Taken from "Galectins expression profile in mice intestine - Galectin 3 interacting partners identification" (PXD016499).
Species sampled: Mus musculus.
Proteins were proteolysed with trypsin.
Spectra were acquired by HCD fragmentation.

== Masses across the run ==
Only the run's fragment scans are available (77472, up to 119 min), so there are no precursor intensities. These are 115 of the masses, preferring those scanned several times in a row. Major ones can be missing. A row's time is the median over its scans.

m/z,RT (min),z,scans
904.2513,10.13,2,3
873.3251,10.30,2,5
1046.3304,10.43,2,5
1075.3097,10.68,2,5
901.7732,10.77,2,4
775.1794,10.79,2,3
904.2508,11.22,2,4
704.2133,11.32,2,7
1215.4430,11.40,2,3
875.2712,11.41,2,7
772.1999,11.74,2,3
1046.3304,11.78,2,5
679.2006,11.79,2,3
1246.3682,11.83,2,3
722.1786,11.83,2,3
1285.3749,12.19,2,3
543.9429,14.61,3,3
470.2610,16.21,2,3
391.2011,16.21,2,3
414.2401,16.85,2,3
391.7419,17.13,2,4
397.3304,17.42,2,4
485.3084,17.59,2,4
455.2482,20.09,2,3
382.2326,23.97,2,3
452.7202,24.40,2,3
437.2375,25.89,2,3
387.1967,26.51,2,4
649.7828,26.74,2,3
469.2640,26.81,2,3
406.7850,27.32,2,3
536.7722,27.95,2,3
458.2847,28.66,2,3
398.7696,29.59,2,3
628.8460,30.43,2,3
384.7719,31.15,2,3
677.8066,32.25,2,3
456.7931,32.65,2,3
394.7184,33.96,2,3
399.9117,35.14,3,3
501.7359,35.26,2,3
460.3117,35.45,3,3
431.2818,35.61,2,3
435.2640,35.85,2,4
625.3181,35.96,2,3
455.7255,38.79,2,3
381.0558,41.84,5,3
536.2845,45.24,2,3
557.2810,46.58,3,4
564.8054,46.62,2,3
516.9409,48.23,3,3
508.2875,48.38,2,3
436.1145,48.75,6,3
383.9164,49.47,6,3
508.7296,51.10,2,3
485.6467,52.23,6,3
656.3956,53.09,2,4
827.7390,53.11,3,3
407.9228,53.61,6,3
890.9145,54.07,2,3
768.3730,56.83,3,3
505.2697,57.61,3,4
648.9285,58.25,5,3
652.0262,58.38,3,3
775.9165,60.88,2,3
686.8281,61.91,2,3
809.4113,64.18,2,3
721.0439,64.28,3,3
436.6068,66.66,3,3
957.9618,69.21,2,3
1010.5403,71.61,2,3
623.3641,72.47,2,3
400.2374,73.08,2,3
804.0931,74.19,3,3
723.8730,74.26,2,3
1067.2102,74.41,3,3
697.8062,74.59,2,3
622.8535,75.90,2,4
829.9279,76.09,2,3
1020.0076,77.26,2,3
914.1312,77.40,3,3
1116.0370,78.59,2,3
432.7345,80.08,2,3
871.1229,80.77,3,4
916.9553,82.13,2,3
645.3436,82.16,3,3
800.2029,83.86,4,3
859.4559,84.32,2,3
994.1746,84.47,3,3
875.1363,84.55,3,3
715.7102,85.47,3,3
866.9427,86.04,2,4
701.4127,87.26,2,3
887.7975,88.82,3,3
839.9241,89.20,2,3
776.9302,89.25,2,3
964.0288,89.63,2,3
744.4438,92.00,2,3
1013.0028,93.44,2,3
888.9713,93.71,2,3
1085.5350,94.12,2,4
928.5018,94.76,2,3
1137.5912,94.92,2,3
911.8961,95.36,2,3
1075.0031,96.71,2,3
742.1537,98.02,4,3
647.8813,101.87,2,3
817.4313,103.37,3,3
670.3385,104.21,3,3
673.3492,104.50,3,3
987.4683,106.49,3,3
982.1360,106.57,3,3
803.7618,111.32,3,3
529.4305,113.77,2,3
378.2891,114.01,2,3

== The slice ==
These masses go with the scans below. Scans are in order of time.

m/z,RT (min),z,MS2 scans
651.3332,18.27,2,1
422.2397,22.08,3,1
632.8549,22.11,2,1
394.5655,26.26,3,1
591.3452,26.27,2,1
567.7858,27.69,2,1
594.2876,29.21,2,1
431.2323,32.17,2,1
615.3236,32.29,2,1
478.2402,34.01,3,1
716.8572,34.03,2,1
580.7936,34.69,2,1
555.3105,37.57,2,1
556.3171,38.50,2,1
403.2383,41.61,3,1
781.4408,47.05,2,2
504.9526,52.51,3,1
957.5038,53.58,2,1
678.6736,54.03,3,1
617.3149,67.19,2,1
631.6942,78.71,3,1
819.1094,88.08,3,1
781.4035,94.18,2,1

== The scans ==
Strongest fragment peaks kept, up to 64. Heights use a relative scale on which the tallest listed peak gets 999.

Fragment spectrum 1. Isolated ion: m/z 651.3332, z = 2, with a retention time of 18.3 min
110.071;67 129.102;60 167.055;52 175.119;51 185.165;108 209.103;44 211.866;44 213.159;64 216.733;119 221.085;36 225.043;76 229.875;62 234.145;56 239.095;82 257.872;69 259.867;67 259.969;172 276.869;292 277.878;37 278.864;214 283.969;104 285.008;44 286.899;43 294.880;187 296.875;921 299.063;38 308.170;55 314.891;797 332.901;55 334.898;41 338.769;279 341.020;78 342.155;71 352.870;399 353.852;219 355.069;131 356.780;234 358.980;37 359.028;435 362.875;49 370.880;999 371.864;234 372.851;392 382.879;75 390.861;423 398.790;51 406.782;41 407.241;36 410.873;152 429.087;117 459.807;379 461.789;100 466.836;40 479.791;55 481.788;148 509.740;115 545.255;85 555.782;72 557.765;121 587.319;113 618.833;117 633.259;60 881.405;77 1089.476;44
Assigned peaks: 234.15: y(2), 881.41: y(7), 509.74: y(8)++, 545.26: y(9)++, 213.16: b(2), 129.10: y(1)-H2O, 185.17: a(2), 110.07: imm. H
Top hit: VIAHNQYQNSK, highly likely

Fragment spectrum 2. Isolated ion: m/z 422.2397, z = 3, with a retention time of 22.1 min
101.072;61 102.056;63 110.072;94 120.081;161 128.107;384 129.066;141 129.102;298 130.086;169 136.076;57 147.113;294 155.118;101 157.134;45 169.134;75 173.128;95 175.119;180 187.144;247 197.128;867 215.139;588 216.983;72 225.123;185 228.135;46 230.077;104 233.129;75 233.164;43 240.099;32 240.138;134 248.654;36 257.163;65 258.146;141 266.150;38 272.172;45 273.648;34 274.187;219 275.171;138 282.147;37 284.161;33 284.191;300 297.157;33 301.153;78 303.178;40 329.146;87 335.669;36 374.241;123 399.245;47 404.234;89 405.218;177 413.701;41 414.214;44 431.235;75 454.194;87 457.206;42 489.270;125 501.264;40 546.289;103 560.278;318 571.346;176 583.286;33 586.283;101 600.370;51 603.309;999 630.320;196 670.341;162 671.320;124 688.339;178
Assigned peaks: 147.11: y(1), 670.34: y(6), 335.67: y(6)++, 399.25: b(3), 248.65: b(4)++, 129.10: y(1)-H2O, 130.09: y(1)-NH3, 546.29: y(10)-NH3++, 240.14: b(4)-NH3++, 120.08: imm. F
Top hit: RKNPVTSTFSK, highly likely

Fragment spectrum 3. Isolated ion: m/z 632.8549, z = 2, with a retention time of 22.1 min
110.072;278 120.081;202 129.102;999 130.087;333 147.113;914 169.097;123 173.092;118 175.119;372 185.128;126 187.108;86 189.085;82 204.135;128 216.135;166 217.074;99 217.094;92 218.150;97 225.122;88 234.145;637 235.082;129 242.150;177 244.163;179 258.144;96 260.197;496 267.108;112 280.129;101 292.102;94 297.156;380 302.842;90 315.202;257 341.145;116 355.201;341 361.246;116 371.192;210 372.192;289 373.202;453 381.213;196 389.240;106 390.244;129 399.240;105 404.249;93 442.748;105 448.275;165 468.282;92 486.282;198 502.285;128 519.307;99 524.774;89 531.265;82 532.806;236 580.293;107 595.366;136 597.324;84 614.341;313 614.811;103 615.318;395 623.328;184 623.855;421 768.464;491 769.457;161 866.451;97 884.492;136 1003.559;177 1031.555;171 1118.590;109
Assigned peaks: 147.11: y(1), 234.15: y(2), 381.21: y(3), 866.45: y(8), 399.24: b(3), 595.37: b(5), 884.49: b(8), 442.75: b(8)++, 1031.56: b(9), 1118.59: b(10), 129.10: y(1)-H2O, 130.09: y(1)-NH3, 216.14: y(2)-H2O, 1003.56: a(9), 623.86: precursor-H2O++, 120.08: imm. F
Top hit: RKNPVTSTFSK, almost certain

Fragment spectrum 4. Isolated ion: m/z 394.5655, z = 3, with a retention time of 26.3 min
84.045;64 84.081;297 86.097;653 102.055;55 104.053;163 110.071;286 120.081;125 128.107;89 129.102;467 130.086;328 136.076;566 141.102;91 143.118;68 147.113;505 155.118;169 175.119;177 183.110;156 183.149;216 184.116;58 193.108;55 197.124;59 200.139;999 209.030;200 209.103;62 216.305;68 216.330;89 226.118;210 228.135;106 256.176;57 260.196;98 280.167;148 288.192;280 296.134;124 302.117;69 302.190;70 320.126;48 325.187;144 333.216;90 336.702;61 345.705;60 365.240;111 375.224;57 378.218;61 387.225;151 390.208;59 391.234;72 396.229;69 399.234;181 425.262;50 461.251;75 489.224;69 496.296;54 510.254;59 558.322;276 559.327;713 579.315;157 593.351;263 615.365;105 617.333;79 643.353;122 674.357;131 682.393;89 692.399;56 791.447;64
Assigned peaks: 147.11: y(1), 260.20: y(2), 391.23: y(3), 579.32: y(5), 692.40: y(6), 256.18: b(2), 197.12: b(3)++, 302.19: b(5)++, 345.71: b(6)++, 791.45: b(7), 396.23: b(7)++, 129.10: y(1)-H2O, 130.09: y(1)-NH3, 375.22: b(3)-H2O, 336.70: b(6)-H2O++, 387.23: b(7)-H2O++, 365.24: a(3), 302.12: int(STM-H2O), 320.13: int(STM), 84.08: imm. K-NH3, 86.10: imm. L/I, 104.05: imm. M, 110.07: imm. H
Top hit: RVHPISTMIK, almost certain

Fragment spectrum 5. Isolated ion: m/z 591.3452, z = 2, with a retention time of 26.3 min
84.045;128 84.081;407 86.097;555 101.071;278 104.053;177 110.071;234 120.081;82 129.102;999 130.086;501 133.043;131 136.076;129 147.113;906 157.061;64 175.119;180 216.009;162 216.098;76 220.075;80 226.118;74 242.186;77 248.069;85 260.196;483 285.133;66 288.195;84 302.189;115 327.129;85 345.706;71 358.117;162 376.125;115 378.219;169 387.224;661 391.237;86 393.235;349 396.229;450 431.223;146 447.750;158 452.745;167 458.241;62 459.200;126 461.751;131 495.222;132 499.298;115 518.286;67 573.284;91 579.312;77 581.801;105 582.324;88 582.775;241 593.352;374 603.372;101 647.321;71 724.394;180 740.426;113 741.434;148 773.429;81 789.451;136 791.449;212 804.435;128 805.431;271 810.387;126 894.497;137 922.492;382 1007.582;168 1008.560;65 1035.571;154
The same neutral mass as scan 4, in a different charge state and at about the same time. The peaks in common include that scan's b(5)++, b(6)++, b(7), b(7)++, y(1), y(2), y(3) and y(5).
Assigned peaks: 147.11: y(1), 260.20: y(2), 391.24: y(3), 579.31: y(5), 789.45: y(7), 393.24: b(3), 603.37: b(5), 302.19: b(5)++, 345.71: b(6)++, 791.45: b(7), 396.23: b(7)++, 922.49: b(8), 461.75: b(8)++, 1035.57: b(9), 518.29: b(9)++, 129.10: y(1)-H2O, 130.09: y(1)-NH3, 242.19: y(2)-H2O, 1008.56: y(9)-NH3, 387.22: b(7)-H2O++, 452.75: b(8)-H2O++, 894.50: a(8), 1007.58: a(9), 84.08: imm. K-NH3, 86.10: imm. L/I, 104.05: imm. M, 110.07: imm. H
Top hit: RVHPISTMIK, almost certain

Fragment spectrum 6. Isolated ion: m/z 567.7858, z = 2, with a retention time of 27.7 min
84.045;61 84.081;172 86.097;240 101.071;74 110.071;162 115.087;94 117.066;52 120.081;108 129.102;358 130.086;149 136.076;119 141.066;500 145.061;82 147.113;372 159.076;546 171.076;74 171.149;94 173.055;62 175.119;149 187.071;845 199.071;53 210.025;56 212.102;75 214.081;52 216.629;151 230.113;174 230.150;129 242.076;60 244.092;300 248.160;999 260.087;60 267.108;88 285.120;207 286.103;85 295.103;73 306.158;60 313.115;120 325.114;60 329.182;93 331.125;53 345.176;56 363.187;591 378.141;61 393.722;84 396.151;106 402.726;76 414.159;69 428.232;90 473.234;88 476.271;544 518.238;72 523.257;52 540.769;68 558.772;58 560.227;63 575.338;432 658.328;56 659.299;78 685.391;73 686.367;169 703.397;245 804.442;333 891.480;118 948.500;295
Assigned peaks: 147.11: y(1), 248.16: y(2), 363.19: y(3), 476.27: y(4), 575.34: y(5), 703.40: y(6), 804.44: y(7), 402.73: y(7)++, 891.48: y(8), 948.50: y(9), 187.07: b(2), 244.09: b(3), 331.13: b(4), 560.23: b(6), 659.30: b(7), 129.10: y(1)-H2O, 130.09: y(1)-NH3, 230.15: y(2)-H2O, 345.18: y(3)-H2O, 685.39: y(6)-H2O, 686.37: y(6)-NH3, 393.72: y(7)-H2O++, 523.26: y(10)-H2O++, 313.12: b(4)-H2O, 414.16: b(5)-H2O, 159.08: a(2), 117.07: int(GS-CO), 145.06: int(GS), 173.06: int(DG), 212.10: int(TQ-H2O), 230.11: int(TQ), 242.08: int(DGS-H2O), 260.09: int(DGS), 329.18: int(TQV), 84.05: imm. Q-NH3, 84.08: imm. K-NH3, 86.10: imm. L/I, 101.07: imm. Q
Top hit: ADGSTQVIDTK, almost certain

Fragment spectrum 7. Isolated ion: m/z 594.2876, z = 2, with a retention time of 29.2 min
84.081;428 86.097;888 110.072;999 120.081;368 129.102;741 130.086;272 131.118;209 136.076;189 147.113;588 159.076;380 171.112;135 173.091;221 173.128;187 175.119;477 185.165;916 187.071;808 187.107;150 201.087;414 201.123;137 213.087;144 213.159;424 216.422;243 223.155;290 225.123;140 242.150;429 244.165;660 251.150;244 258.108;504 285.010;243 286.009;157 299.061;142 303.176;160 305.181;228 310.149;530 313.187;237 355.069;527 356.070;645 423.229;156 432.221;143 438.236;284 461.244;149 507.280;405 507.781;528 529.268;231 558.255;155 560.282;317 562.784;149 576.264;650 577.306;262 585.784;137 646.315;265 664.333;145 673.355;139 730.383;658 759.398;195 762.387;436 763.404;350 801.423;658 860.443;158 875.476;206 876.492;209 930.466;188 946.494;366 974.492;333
Assigned peaks: 175.12: y(1), 303.18: y(2), 432.22: y(3), 560.28: y(4), 673.36: y(5), 730.38: y(6), 801.42: y(7), 930.47: y(8), 187.07: b(2), 258.11: b(3), 159.08: a(2), 242.15: int(AGL), 86.10: imm. L/I
Top hit: DAAEAGLQEQR, almost certain

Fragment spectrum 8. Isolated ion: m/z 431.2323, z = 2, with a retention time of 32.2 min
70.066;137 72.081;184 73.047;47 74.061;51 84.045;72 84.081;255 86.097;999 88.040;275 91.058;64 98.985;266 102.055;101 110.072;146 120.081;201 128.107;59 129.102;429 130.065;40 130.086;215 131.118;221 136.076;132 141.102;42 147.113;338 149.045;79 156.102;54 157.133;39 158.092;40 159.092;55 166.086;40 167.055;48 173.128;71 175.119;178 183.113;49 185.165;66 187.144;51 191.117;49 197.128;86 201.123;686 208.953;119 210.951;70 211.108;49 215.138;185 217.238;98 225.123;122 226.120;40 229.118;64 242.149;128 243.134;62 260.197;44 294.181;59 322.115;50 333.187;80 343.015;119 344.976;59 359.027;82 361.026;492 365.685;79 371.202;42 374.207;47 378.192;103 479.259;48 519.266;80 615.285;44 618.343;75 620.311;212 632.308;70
Assigned peaks: 175.12: y(1), 333.19: y(3), 519.27: y(4), 620.31: y(5), 242.15: b(2), 158.09: y(1)-NH3, 365.69: y(6)-H2O++, 225.12: b(2)-NH3, 74.06: imm. T, 84.05: imm. Q-NH3, 86.10: imm. L/I, 159.09: imm. W
Top hit: LQTWGTR, more likely than not

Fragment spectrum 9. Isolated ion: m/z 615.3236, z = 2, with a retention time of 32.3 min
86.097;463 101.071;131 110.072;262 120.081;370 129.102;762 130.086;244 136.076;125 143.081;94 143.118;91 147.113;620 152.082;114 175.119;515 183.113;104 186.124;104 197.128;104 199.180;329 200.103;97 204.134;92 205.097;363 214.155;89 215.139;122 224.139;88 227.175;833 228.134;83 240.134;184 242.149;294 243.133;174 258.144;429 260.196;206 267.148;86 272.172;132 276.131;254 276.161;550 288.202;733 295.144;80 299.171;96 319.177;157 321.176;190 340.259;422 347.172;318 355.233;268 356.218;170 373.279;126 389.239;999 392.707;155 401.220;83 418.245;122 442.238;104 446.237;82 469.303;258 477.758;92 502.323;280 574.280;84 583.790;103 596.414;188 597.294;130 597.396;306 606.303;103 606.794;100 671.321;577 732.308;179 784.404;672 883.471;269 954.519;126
Assigned peaks: 175.12: y(1), 671.32: y(6), 784.40: y(7), 392.71: y(7)++, 883.47: y(8), 442.24: y(8)++, 954.52: y(9), 477.76: y(9)++, 205.10: b(2), 276.13: b(3), 347.17: b(4), 446.24: b(5), 319.18: a(4), 418.25: a(5), 200.10: int(GAA), 242.15: int(AAV), 299.17: int(GAAV), 355.23: int(AAVL), 86.10: imm. L/I, 110.07: imm. H, 120.08: imm. F
Top hit: FGAAVLGNHTSR, almost certain

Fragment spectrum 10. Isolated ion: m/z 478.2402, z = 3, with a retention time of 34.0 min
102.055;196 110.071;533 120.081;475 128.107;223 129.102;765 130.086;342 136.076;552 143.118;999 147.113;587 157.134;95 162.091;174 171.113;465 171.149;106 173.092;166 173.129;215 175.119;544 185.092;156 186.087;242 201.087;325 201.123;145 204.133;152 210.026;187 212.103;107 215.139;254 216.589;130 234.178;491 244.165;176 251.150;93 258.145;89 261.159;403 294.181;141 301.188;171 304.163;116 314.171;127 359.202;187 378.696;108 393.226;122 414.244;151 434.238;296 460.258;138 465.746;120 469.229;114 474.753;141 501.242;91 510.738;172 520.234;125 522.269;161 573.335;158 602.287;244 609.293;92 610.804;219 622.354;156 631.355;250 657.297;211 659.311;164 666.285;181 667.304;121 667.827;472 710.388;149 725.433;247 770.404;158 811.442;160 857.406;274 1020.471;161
Assigned peaks: 147.11: y(1), 520.23: y(5), 657.30: y(6), 857.41: y(8), 1020.47: y(9), 510.74: y(9)++, 171.11: b(2), 129.10: y(1)-H2O, 130.09: y(1)-NH3, 143.12: a(2), 314.17: int(AEL), 501.24: int(YSIH), 102.06: imm. E, 110.07: imm. H, 136.08: imm. Y
Top hit: VAELYSIHNSGDK, almost certain

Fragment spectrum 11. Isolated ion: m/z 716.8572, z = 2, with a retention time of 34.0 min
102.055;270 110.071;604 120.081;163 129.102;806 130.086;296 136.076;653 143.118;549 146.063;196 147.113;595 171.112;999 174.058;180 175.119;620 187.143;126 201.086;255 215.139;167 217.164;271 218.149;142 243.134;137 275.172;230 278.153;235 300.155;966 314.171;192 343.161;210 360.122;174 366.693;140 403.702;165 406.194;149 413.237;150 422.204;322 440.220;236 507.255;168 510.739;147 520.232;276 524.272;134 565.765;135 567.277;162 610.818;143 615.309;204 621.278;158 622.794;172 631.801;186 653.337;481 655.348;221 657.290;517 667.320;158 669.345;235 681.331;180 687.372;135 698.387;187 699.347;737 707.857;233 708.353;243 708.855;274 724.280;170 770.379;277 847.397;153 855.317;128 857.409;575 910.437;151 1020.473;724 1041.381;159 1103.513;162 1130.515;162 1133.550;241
Same neutral mass as scan 10, at another charge and at about the same time. Recurring here: that scan's b(2), y(1), y(5), y(6), y(8), y(9) and y(9)++.
Assigned peaks: 147.11: y(1), 406.19: y(4), 520.23: y(5), 657.29: y(6), 770.38: y(7), 857.41: y(8), 1020.47: y(9), 510.74: y(9)++, 1133.55: y(10), 567.28: y(10)++, 631.80: y(11)++, 667.32: y(12)++, 171.11: b(2), 300.16: b(3), 413.24: b(4), 129.10: y(1)-H2O, 130.09: y(1)-NH3, 622.79: y(11)-H2O++, 143.12: a(2), 707.86: precursor-H2O++, 708.35: precursor-NH3++, 201.09: int(AE), 215.14: int(EL-CO), 243.13: int(EL), 314.17: int(AEL), 102.06: imm. E, 110.07: imm. H, 136.08: imm. Y, 708.86: precursor-NH3++ M+1
Top hit: VAELYSIHNSGDK, almost certain

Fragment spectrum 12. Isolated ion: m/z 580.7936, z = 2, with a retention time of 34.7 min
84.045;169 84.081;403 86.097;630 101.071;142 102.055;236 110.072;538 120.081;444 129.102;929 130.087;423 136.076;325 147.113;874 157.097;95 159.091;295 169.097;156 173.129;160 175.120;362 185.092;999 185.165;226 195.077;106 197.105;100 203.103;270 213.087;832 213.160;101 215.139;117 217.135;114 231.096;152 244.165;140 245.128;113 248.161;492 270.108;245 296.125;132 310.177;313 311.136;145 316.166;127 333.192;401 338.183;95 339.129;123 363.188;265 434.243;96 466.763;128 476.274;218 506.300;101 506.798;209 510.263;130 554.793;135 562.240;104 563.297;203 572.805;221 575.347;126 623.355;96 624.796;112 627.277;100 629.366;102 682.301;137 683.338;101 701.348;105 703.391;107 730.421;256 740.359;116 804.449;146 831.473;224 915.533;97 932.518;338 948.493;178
Compared with scan 6, the neutral mass is about 26.02 Da heavier. Recurring here: scan 6's y(1), y(2), y(3), y(4), y(5), y(6), y(7) and y(9). Moved by the same mass: scan 6's b(2) to 213.09, b(3) to 270.11.
Assigned peaks: 147.11: y(1), 248.16: y(2), 363.19: y(3), 476.27: y(4), 575.35: y(5), 703.39: y(6), 804.45: y(7), 948.49: y(9), 213.09: b(2), 270.11: b(3), 129.10: y(1)-H2O, 130.09: y(1)-NH3, 195.08: b(2)-H2O, 339.13: b(4)-H2O, 185.09: a(2), 84.05: imm. Q-NH3, 84.08: imm. K-NH3, 86.10: imm. L/I, 101.07: imm. Q
Top hit: (+26)-ADGSTQVIDTK, more likely than not

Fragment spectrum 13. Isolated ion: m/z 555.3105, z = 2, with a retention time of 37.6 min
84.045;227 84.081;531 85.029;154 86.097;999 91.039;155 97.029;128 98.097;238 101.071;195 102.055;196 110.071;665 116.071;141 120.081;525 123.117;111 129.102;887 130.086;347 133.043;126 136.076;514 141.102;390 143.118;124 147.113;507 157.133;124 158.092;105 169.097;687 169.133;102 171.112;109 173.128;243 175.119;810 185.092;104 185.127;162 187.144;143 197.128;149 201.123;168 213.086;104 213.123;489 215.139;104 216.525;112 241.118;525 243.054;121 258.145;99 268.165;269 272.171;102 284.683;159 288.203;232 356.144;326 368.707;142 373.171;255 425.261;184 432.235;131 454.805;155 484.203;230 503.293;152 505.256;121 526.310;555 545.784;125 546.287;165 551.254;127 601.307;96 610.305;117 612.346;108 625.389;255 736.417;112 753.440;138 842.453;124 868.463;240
Assigned peaks: -
Top hit: no reliable match

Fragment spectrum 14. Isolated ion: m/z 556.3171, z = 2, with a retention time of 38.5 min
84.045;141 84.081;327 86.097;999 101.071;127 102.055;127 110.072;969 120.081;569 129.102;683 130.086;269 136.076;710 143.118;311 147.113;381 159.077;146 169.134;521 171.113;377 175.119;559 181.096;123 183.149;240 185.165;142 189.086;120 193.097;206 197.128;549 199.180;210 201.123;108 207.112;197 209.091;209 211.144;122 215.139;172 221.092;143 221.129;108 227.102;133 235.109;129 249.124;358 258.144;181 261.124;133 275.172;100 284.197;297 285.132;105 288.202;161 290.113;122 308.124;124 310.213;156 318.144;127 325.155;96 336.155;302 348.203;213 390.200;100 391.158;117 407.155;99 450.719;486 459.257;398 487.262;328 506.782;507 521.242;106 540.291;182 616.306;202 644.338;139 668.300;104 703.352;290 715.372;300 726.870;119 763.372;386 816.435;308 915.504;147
Assigned peaks: 175.12: y(1), 540.29: y(4), 703.35: y(5), 816.44: y(6), 915.50: y(7), 506.78: y(8)++, 197.13: b(2), 169.13: a(2), 310.21: int(PVL), 84.05: imm. E-H2O, 86.10: imm. L/I, 102.06: imm. E, 110.07: imm. H, 136.08: imm. Y
Top hit: VPVLYHVER, almost certain

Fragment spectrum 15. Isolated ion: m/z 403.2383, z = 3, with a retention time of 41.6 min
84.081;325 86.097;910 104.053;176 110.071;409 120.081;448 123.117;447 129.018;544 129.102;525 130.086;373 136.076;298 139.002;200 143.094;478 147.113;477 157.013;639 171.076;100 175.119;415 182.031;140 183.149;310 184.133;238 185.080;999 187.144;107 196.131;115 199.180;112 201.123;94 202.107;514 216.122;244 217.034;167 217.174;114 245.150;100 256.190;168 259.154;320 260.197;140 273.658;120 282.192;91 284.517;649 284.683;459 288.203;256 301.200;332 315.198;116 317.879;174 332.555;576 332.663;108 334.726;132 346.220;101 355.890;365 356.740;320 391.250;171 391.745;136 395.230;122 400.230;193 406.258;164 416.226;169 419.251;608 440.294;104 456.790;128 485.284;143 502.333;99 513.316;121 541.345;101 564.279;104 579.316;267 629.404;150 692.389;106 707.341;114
Relative to scan 5, this peptide measures about 26.02 Da heavier. Recurring here: that scan's y(1), y(2) and y(5). Shifted by that mass, divided by the ion's charge: scan 5's b(3) to 419.25, b(5)++ to 315.20.
Assigned peaks: 147.11: y(1), 260.20: y(2), 579.32: y(5), 395.23: y(7)++, 282.19: b(2), 419.25: b(3), 315.20: b(5)++, 129.10: y(1)-H2O, 130.09: y(1)-NH3, 201.12: b(3)-H2O++, 400.23: b(7)-H2O++, 84.08: imm. K-NH3, 86.10: imm. L/I, 104.05: imm. M, 110.07: imm. H
Top hit: (+26)-RVHPISTMIK, more likely than not

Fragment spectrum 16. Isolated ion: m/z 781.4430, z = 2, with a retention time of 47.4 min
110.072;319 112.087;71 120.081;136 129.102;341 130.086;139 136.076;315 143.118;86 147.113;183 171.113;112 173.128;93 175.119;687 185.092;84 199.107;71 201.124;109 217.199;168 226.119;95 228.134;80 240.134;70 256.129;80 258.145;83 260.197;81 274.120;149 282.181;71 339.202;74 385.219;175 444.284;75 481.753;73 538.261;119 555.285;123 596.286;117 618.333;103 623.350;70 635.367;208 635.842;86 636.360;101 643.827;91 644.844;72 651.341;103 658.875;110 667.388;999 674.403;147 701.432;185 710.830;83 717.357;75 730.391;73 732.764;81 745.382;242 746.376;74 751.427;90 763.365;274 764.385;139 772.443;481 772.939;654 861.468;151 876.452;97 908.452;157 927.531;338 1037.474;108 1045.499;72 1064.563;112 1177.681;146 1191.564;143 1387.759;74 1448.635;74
Assigned peaks: 175.12: y(1), 701.43: y(7), 927.53: y(9), 1177.68: y(11), 667.39: y(12)++, 385.22: b(3), 635.37: b(5), 861.47: b(7), 644.84: b(12)++, 1387.76: b(13), 658.88: y(12)-NH3++, 618.33: b(5)-NH3, 635.84: b(12)-H2O++, 201.12: a(2), 772.44: precursor-H2O++, 772.94: precursor-NH3++, 143.12: int(GL-CO), 171.11: int(GL), 228.13: int(GLG), 240.13: int(GLS-H2O), 258.15: int(GLS), 110.07: imm. H, 112.09: imm. R-NH3
Top hit: LDRLHPEGLGLSVR, highly likely

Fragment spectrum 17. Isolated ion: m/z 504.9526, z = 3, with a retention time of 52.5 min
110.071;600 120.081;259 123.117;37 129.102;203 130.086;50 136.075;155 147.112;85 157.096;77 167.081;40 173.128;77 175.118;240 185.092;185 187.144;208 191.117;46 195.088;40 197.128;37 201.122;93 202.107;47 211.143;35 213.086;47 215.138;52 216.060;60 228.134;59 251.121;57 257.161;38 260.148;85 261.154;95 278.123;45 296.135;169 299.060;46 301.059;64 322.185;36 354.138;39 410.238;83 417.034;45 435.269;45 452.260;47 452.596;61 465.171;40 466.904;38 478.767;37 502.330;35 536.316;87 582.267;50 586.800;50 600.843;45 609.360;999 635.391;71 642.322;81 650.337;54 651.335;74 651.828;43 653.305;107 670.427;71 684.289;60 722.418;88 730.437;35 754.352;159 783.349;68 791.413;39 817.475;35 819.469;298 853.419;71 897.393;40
Assigned peaks: 175.12: y(1), 670.43: y(6), 609.36: y(10)++, 452.26: y(11)+++, 296.14: b(3), 257.16: y(2)-NH3, 600.84: y(10)-NH3++, 278.12: b(3)-H2O, 110.07: imm. H, 120.08: imm. F, 452.60: y(11)+++ M+1
Top hit: TGHPFRFPLVSVR, highly likely
Likely co-fragmented peptide: DPESEHPSVTLFR [z=3] - 213.09: b(2), 322.19: y(2), 435.27: y(3), 536.32: y(4), 635.39: y(5), 722.42: y(6), 819.47: y(7)

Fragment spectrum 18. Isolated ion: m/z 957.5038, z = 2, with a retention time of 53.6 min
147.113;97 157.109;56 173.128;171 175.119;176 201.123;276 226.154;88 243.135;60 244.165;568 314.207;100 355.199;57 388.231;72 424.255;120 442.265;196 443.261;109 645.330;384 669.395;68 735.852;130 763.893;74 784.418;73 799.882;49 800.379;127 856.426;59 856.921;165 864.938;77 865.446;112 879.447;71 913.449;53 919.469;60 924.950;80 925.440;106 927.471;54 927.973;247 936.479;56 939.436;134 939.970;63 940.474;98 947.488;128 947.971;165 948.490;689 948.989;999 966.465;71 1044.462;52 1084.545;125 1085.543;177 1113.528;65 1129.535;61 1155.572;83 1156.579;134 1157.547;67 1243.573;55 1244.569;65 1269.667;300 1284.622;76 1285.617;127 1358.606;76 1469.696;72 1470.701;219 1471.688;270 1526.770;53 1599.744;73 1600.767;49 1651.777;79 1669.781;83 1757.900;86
Assigned peaks: 175.12: y(1), 388.23: y(3), 645.33: y(5), 1157.55: y(9), 1285.62: y(11), 1757.90: y(15), 879.45: y(15)++, 1269.67: b(11), 1526.77: b(13), 763.89: b(13)++, 157.11: y(1)-H2O, 948.49: precursor-H2O++, 948.99: precursor-NH3++
Top hit: RPYVIAGLHFDQEVNR, highly likely

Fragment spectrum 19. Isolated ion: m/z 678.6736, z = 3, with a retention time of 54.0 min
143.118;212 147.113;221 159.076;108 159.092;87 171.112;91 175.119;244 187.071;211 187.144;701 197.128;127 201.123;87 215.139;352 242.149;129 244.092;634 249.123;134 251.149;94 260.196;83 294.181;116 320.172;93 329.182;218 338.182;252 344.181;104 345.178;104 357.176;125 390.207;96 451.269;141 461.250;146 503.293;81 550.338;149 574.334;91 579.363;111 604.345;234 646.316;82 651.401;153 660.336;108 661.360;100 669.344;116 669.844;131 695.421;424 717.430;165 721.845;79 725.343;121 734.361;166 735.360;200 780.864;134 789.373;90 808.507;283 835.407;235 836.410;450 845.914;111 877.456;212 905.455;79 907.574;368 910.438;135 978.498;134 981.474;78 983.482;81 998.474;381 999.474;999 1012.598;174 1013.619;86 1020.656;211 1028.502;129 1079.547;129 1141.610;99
Assigned peaks: 147.11: y(1), 260.20: y(2), 646.32: y(10)++, 725.34: y(12)++, 789.37: y(13)++, 845.91: y(14)++, 910.44: y(15)++, 215.14: b(2), 344.18: b(3), 780.86: y(13)-NH3++, 197.13: b(2)-H2O, 187.14: a(2), 159.09: imm. W
Top hit: TLELQASSEQDKEEWIK, highly likely
Likely co-fragmented peptide: DAGIYTC(cam)IATNR [z=2] - 175.12: y(1), 187.07: b(2), 244.09: b(3), 357.18: b(4), 390.21: y(3), 461.25: y(4), 574.33: y(5), 734.36: y(6), 835.41: y(7), 998.47: y(8)

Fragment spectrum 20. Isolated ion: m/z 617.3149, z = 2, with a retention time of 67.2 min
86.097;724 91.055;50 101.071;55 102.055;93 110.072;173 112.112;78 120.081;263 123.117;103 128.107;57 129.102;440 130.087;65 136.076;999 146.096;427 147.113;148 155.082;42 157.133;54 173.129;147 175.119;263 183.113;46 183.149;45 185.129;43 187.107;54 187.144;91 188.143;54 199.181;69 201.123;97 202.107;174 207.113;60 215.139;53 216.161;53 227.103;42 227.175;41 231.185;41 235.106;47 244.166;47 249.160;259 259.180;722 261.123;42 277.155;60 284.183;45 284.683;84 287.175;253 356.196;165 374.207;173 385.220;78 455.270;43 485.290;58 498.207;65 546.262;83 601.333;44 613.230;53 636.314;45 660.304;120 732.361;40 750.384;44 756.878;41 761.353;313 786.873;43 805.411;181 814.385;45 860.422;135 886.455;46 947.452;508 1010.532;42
Assigned peaks: 175.12: y(1), 546.26: y(5), 660.30: y(6), 761.35: y(7), 860.42: y(8), 947.45: y(9), 287.18: b(2), 374.21: b(3), 356.20: b(3)-H2O, 455.27: b(4)-H2O, 112.11: a(1), 259.18: a(2), 173.13: int(VT-CO), 183.11: int(VT-H2O), 187.11: int(SV), 201.12: int(VT), 207.11: int(FS-CO), 235.11: int(FS), 86.10: imm. L/I, 101.07: imm. Q, 102.06: imm. E, 120.08: imm. F
Top hit: (+26)-IFSVTNGGQER, more likely than not

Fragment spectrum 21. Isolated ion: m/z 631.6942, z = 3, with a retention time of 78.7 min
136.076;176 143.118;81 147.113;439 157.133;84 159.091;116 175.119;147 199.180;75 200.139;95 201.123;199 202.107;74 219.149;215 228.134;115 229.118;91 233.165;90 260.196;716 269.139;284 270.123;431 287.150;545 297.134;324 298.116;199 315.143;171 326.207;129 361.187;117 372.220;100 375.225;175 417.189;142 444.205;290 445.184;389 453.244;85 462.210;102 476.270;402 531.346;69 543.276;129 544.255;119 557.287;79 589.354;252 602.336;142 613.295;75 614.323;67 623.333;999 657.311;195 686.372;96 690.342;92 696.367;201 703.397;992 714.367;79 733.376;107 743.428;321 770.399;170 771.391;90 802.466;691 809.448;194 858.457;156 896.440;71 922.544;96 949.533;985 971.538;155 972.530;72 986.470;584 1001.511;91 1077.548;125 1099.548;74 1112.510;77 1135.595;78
Assigned peaks: 147.11: y(1), 260.20: y(2), 531.35: y(5), 743.43: y(7), 372.22: y(7)++, 858.46: y(8), 971.54: y(9), 229.12: b(2), 696.37: b(6), 809.45: b(7), 922.54: b(8), 201.12: a(2)
Top hit: DIKPQNLLLDPDTAVLK, almost certain
Likely co-fragmented peptide: QWFVNITDIK [z=2] - 315.14: b(2), 375.23: y(3), 462.21: b(3), 476.27: y(4), 589.35: y(5), 703.40: y(6), 802.47: y(7), 949.53: y(8)

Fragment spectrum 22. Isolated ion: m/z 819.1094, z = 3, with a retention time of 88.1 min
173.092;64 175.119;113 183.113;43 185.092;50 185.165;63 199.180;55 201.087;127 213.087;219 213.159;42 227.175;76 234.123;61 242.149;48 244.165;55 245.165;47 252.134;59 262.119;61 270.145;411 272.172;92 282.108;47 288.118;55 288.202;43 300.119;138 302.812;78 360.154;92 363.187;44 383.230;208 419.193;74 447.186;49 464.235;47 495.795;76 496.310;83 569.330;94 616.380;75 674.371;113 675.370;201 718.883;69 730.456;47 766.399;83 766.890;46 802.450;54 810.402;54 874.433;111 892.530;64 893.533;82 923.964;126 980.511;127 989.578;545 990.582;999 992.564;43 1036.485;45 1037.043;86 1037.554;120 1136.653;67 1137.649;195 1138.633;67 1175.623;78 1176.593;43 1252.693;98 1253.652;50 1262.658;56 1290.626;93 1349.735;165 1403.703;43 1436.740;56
Assigned peaks: 363.19: y(3), 464.24: y(4), 674.37: y(6), 1175.62: y(10), 1290.63: y(11), 1403.70: y(12), 766.40: y(14)++, 874.43: y(16)++, 923.96: y(17)++, 980.51: y(18)++, 1037.04: y(19)++, 270.15: b(2), 383.23: b(3), 496.31: b(4), 173.09: y(3)-H2O++, 252.13: b(2)-H2O, 242.15: a(2), 1037.55: y(19)++ M+1
Top hit: (ac)-LNIIIVSEGAIDMQNKPITSEK, more likely than not

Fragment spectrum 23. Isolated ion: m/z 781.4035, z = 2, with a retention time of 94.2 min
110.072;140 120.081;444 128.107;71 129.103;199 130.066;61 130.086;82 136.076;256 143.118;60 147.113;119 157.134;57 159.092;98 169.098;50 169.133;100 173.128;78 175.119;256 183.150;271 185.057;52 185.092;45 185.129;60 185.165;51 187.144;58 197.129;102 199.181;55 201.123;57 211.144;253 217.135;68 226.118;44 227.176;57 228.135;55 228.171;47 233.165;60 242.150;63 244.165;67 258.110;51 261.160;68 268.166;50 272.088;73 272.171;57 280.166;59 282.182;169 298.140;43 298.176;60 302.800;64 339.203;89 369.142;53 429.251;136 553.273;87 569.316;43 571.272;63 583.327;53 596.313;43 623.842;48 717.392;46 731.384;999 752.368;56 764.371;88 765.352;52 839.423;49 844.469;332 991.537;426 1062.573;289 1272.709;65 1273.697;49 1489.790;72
Assigned peaks: 175.12: y(1), 272.17: y(2), 731.38: y(7), 844.47: y(8), 991.54: y(9), 1062.57: y(10), 1272.71: y(12), 571.27: b(6), 185.06: b(2)-H2O, 272.09: b(3)-H2O, 369.14: b(4)-H2O, 157.13: int(LA-CO), 183.15: int(PL-CO), 185.09: int(SP), 185.13: int(LA), 211.14: int(PL), 226.12: int(AGP), 233.17: int(FI-CO), 261.16: int(FI), 280.17: int(SPL-H2O), 282.18: int(PLA), 298.18: int(SPL), 429.25: int(PLAF), 120.08: imm. F
Top hit: DSSPLAFIPFSAGPR, almost certain

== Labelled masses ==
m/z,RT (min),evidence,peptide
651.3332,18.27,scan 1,VIAHNQYQNSK
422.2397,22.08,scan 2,RKNPVTSTFSK
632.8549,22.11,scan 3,RKNPVTSTFSK
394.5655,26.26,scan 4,RVHPISTMIK
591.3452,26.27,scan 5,RVHPISTMIK
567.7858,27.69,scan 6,ADGSTQVIDTK
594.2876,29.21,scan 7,DAAEAGLQEQR
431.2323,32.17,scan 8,LQTWGTR (uncertain)
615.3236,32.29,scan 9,FGAAVLGNHTSR
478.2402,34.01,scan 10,VAELYSIHNSGDK
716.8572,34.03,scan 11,VAELYSIHNSGDK
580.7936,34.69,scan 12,(+26)-ADGSTQVIDTK (uncertain)
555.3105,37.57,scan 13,unknown
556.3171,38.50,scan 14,VPVLYHVER
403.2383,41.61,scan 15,(+26)-RVHPISTMIK (uncertain)
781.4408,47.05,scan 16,LDRLHPEGLGLSVR
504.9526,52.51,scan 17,TGHPFRFPLVSVR
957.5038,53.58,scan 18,RPYVIAGLHFDQEVNR
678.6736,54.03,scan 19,TLELQASSEQDKEEWIK
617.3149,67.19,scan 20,(+26)-IFSVTNGGQER (uncertain)
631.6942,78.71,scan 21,DIKPQNLLLDPDTAVLK
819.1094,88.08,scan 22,(ac)-LNIIIVSEGAIDMQNKPITSEK (uncertain)
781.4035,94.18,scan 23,DSSPLAFIPFSAGPR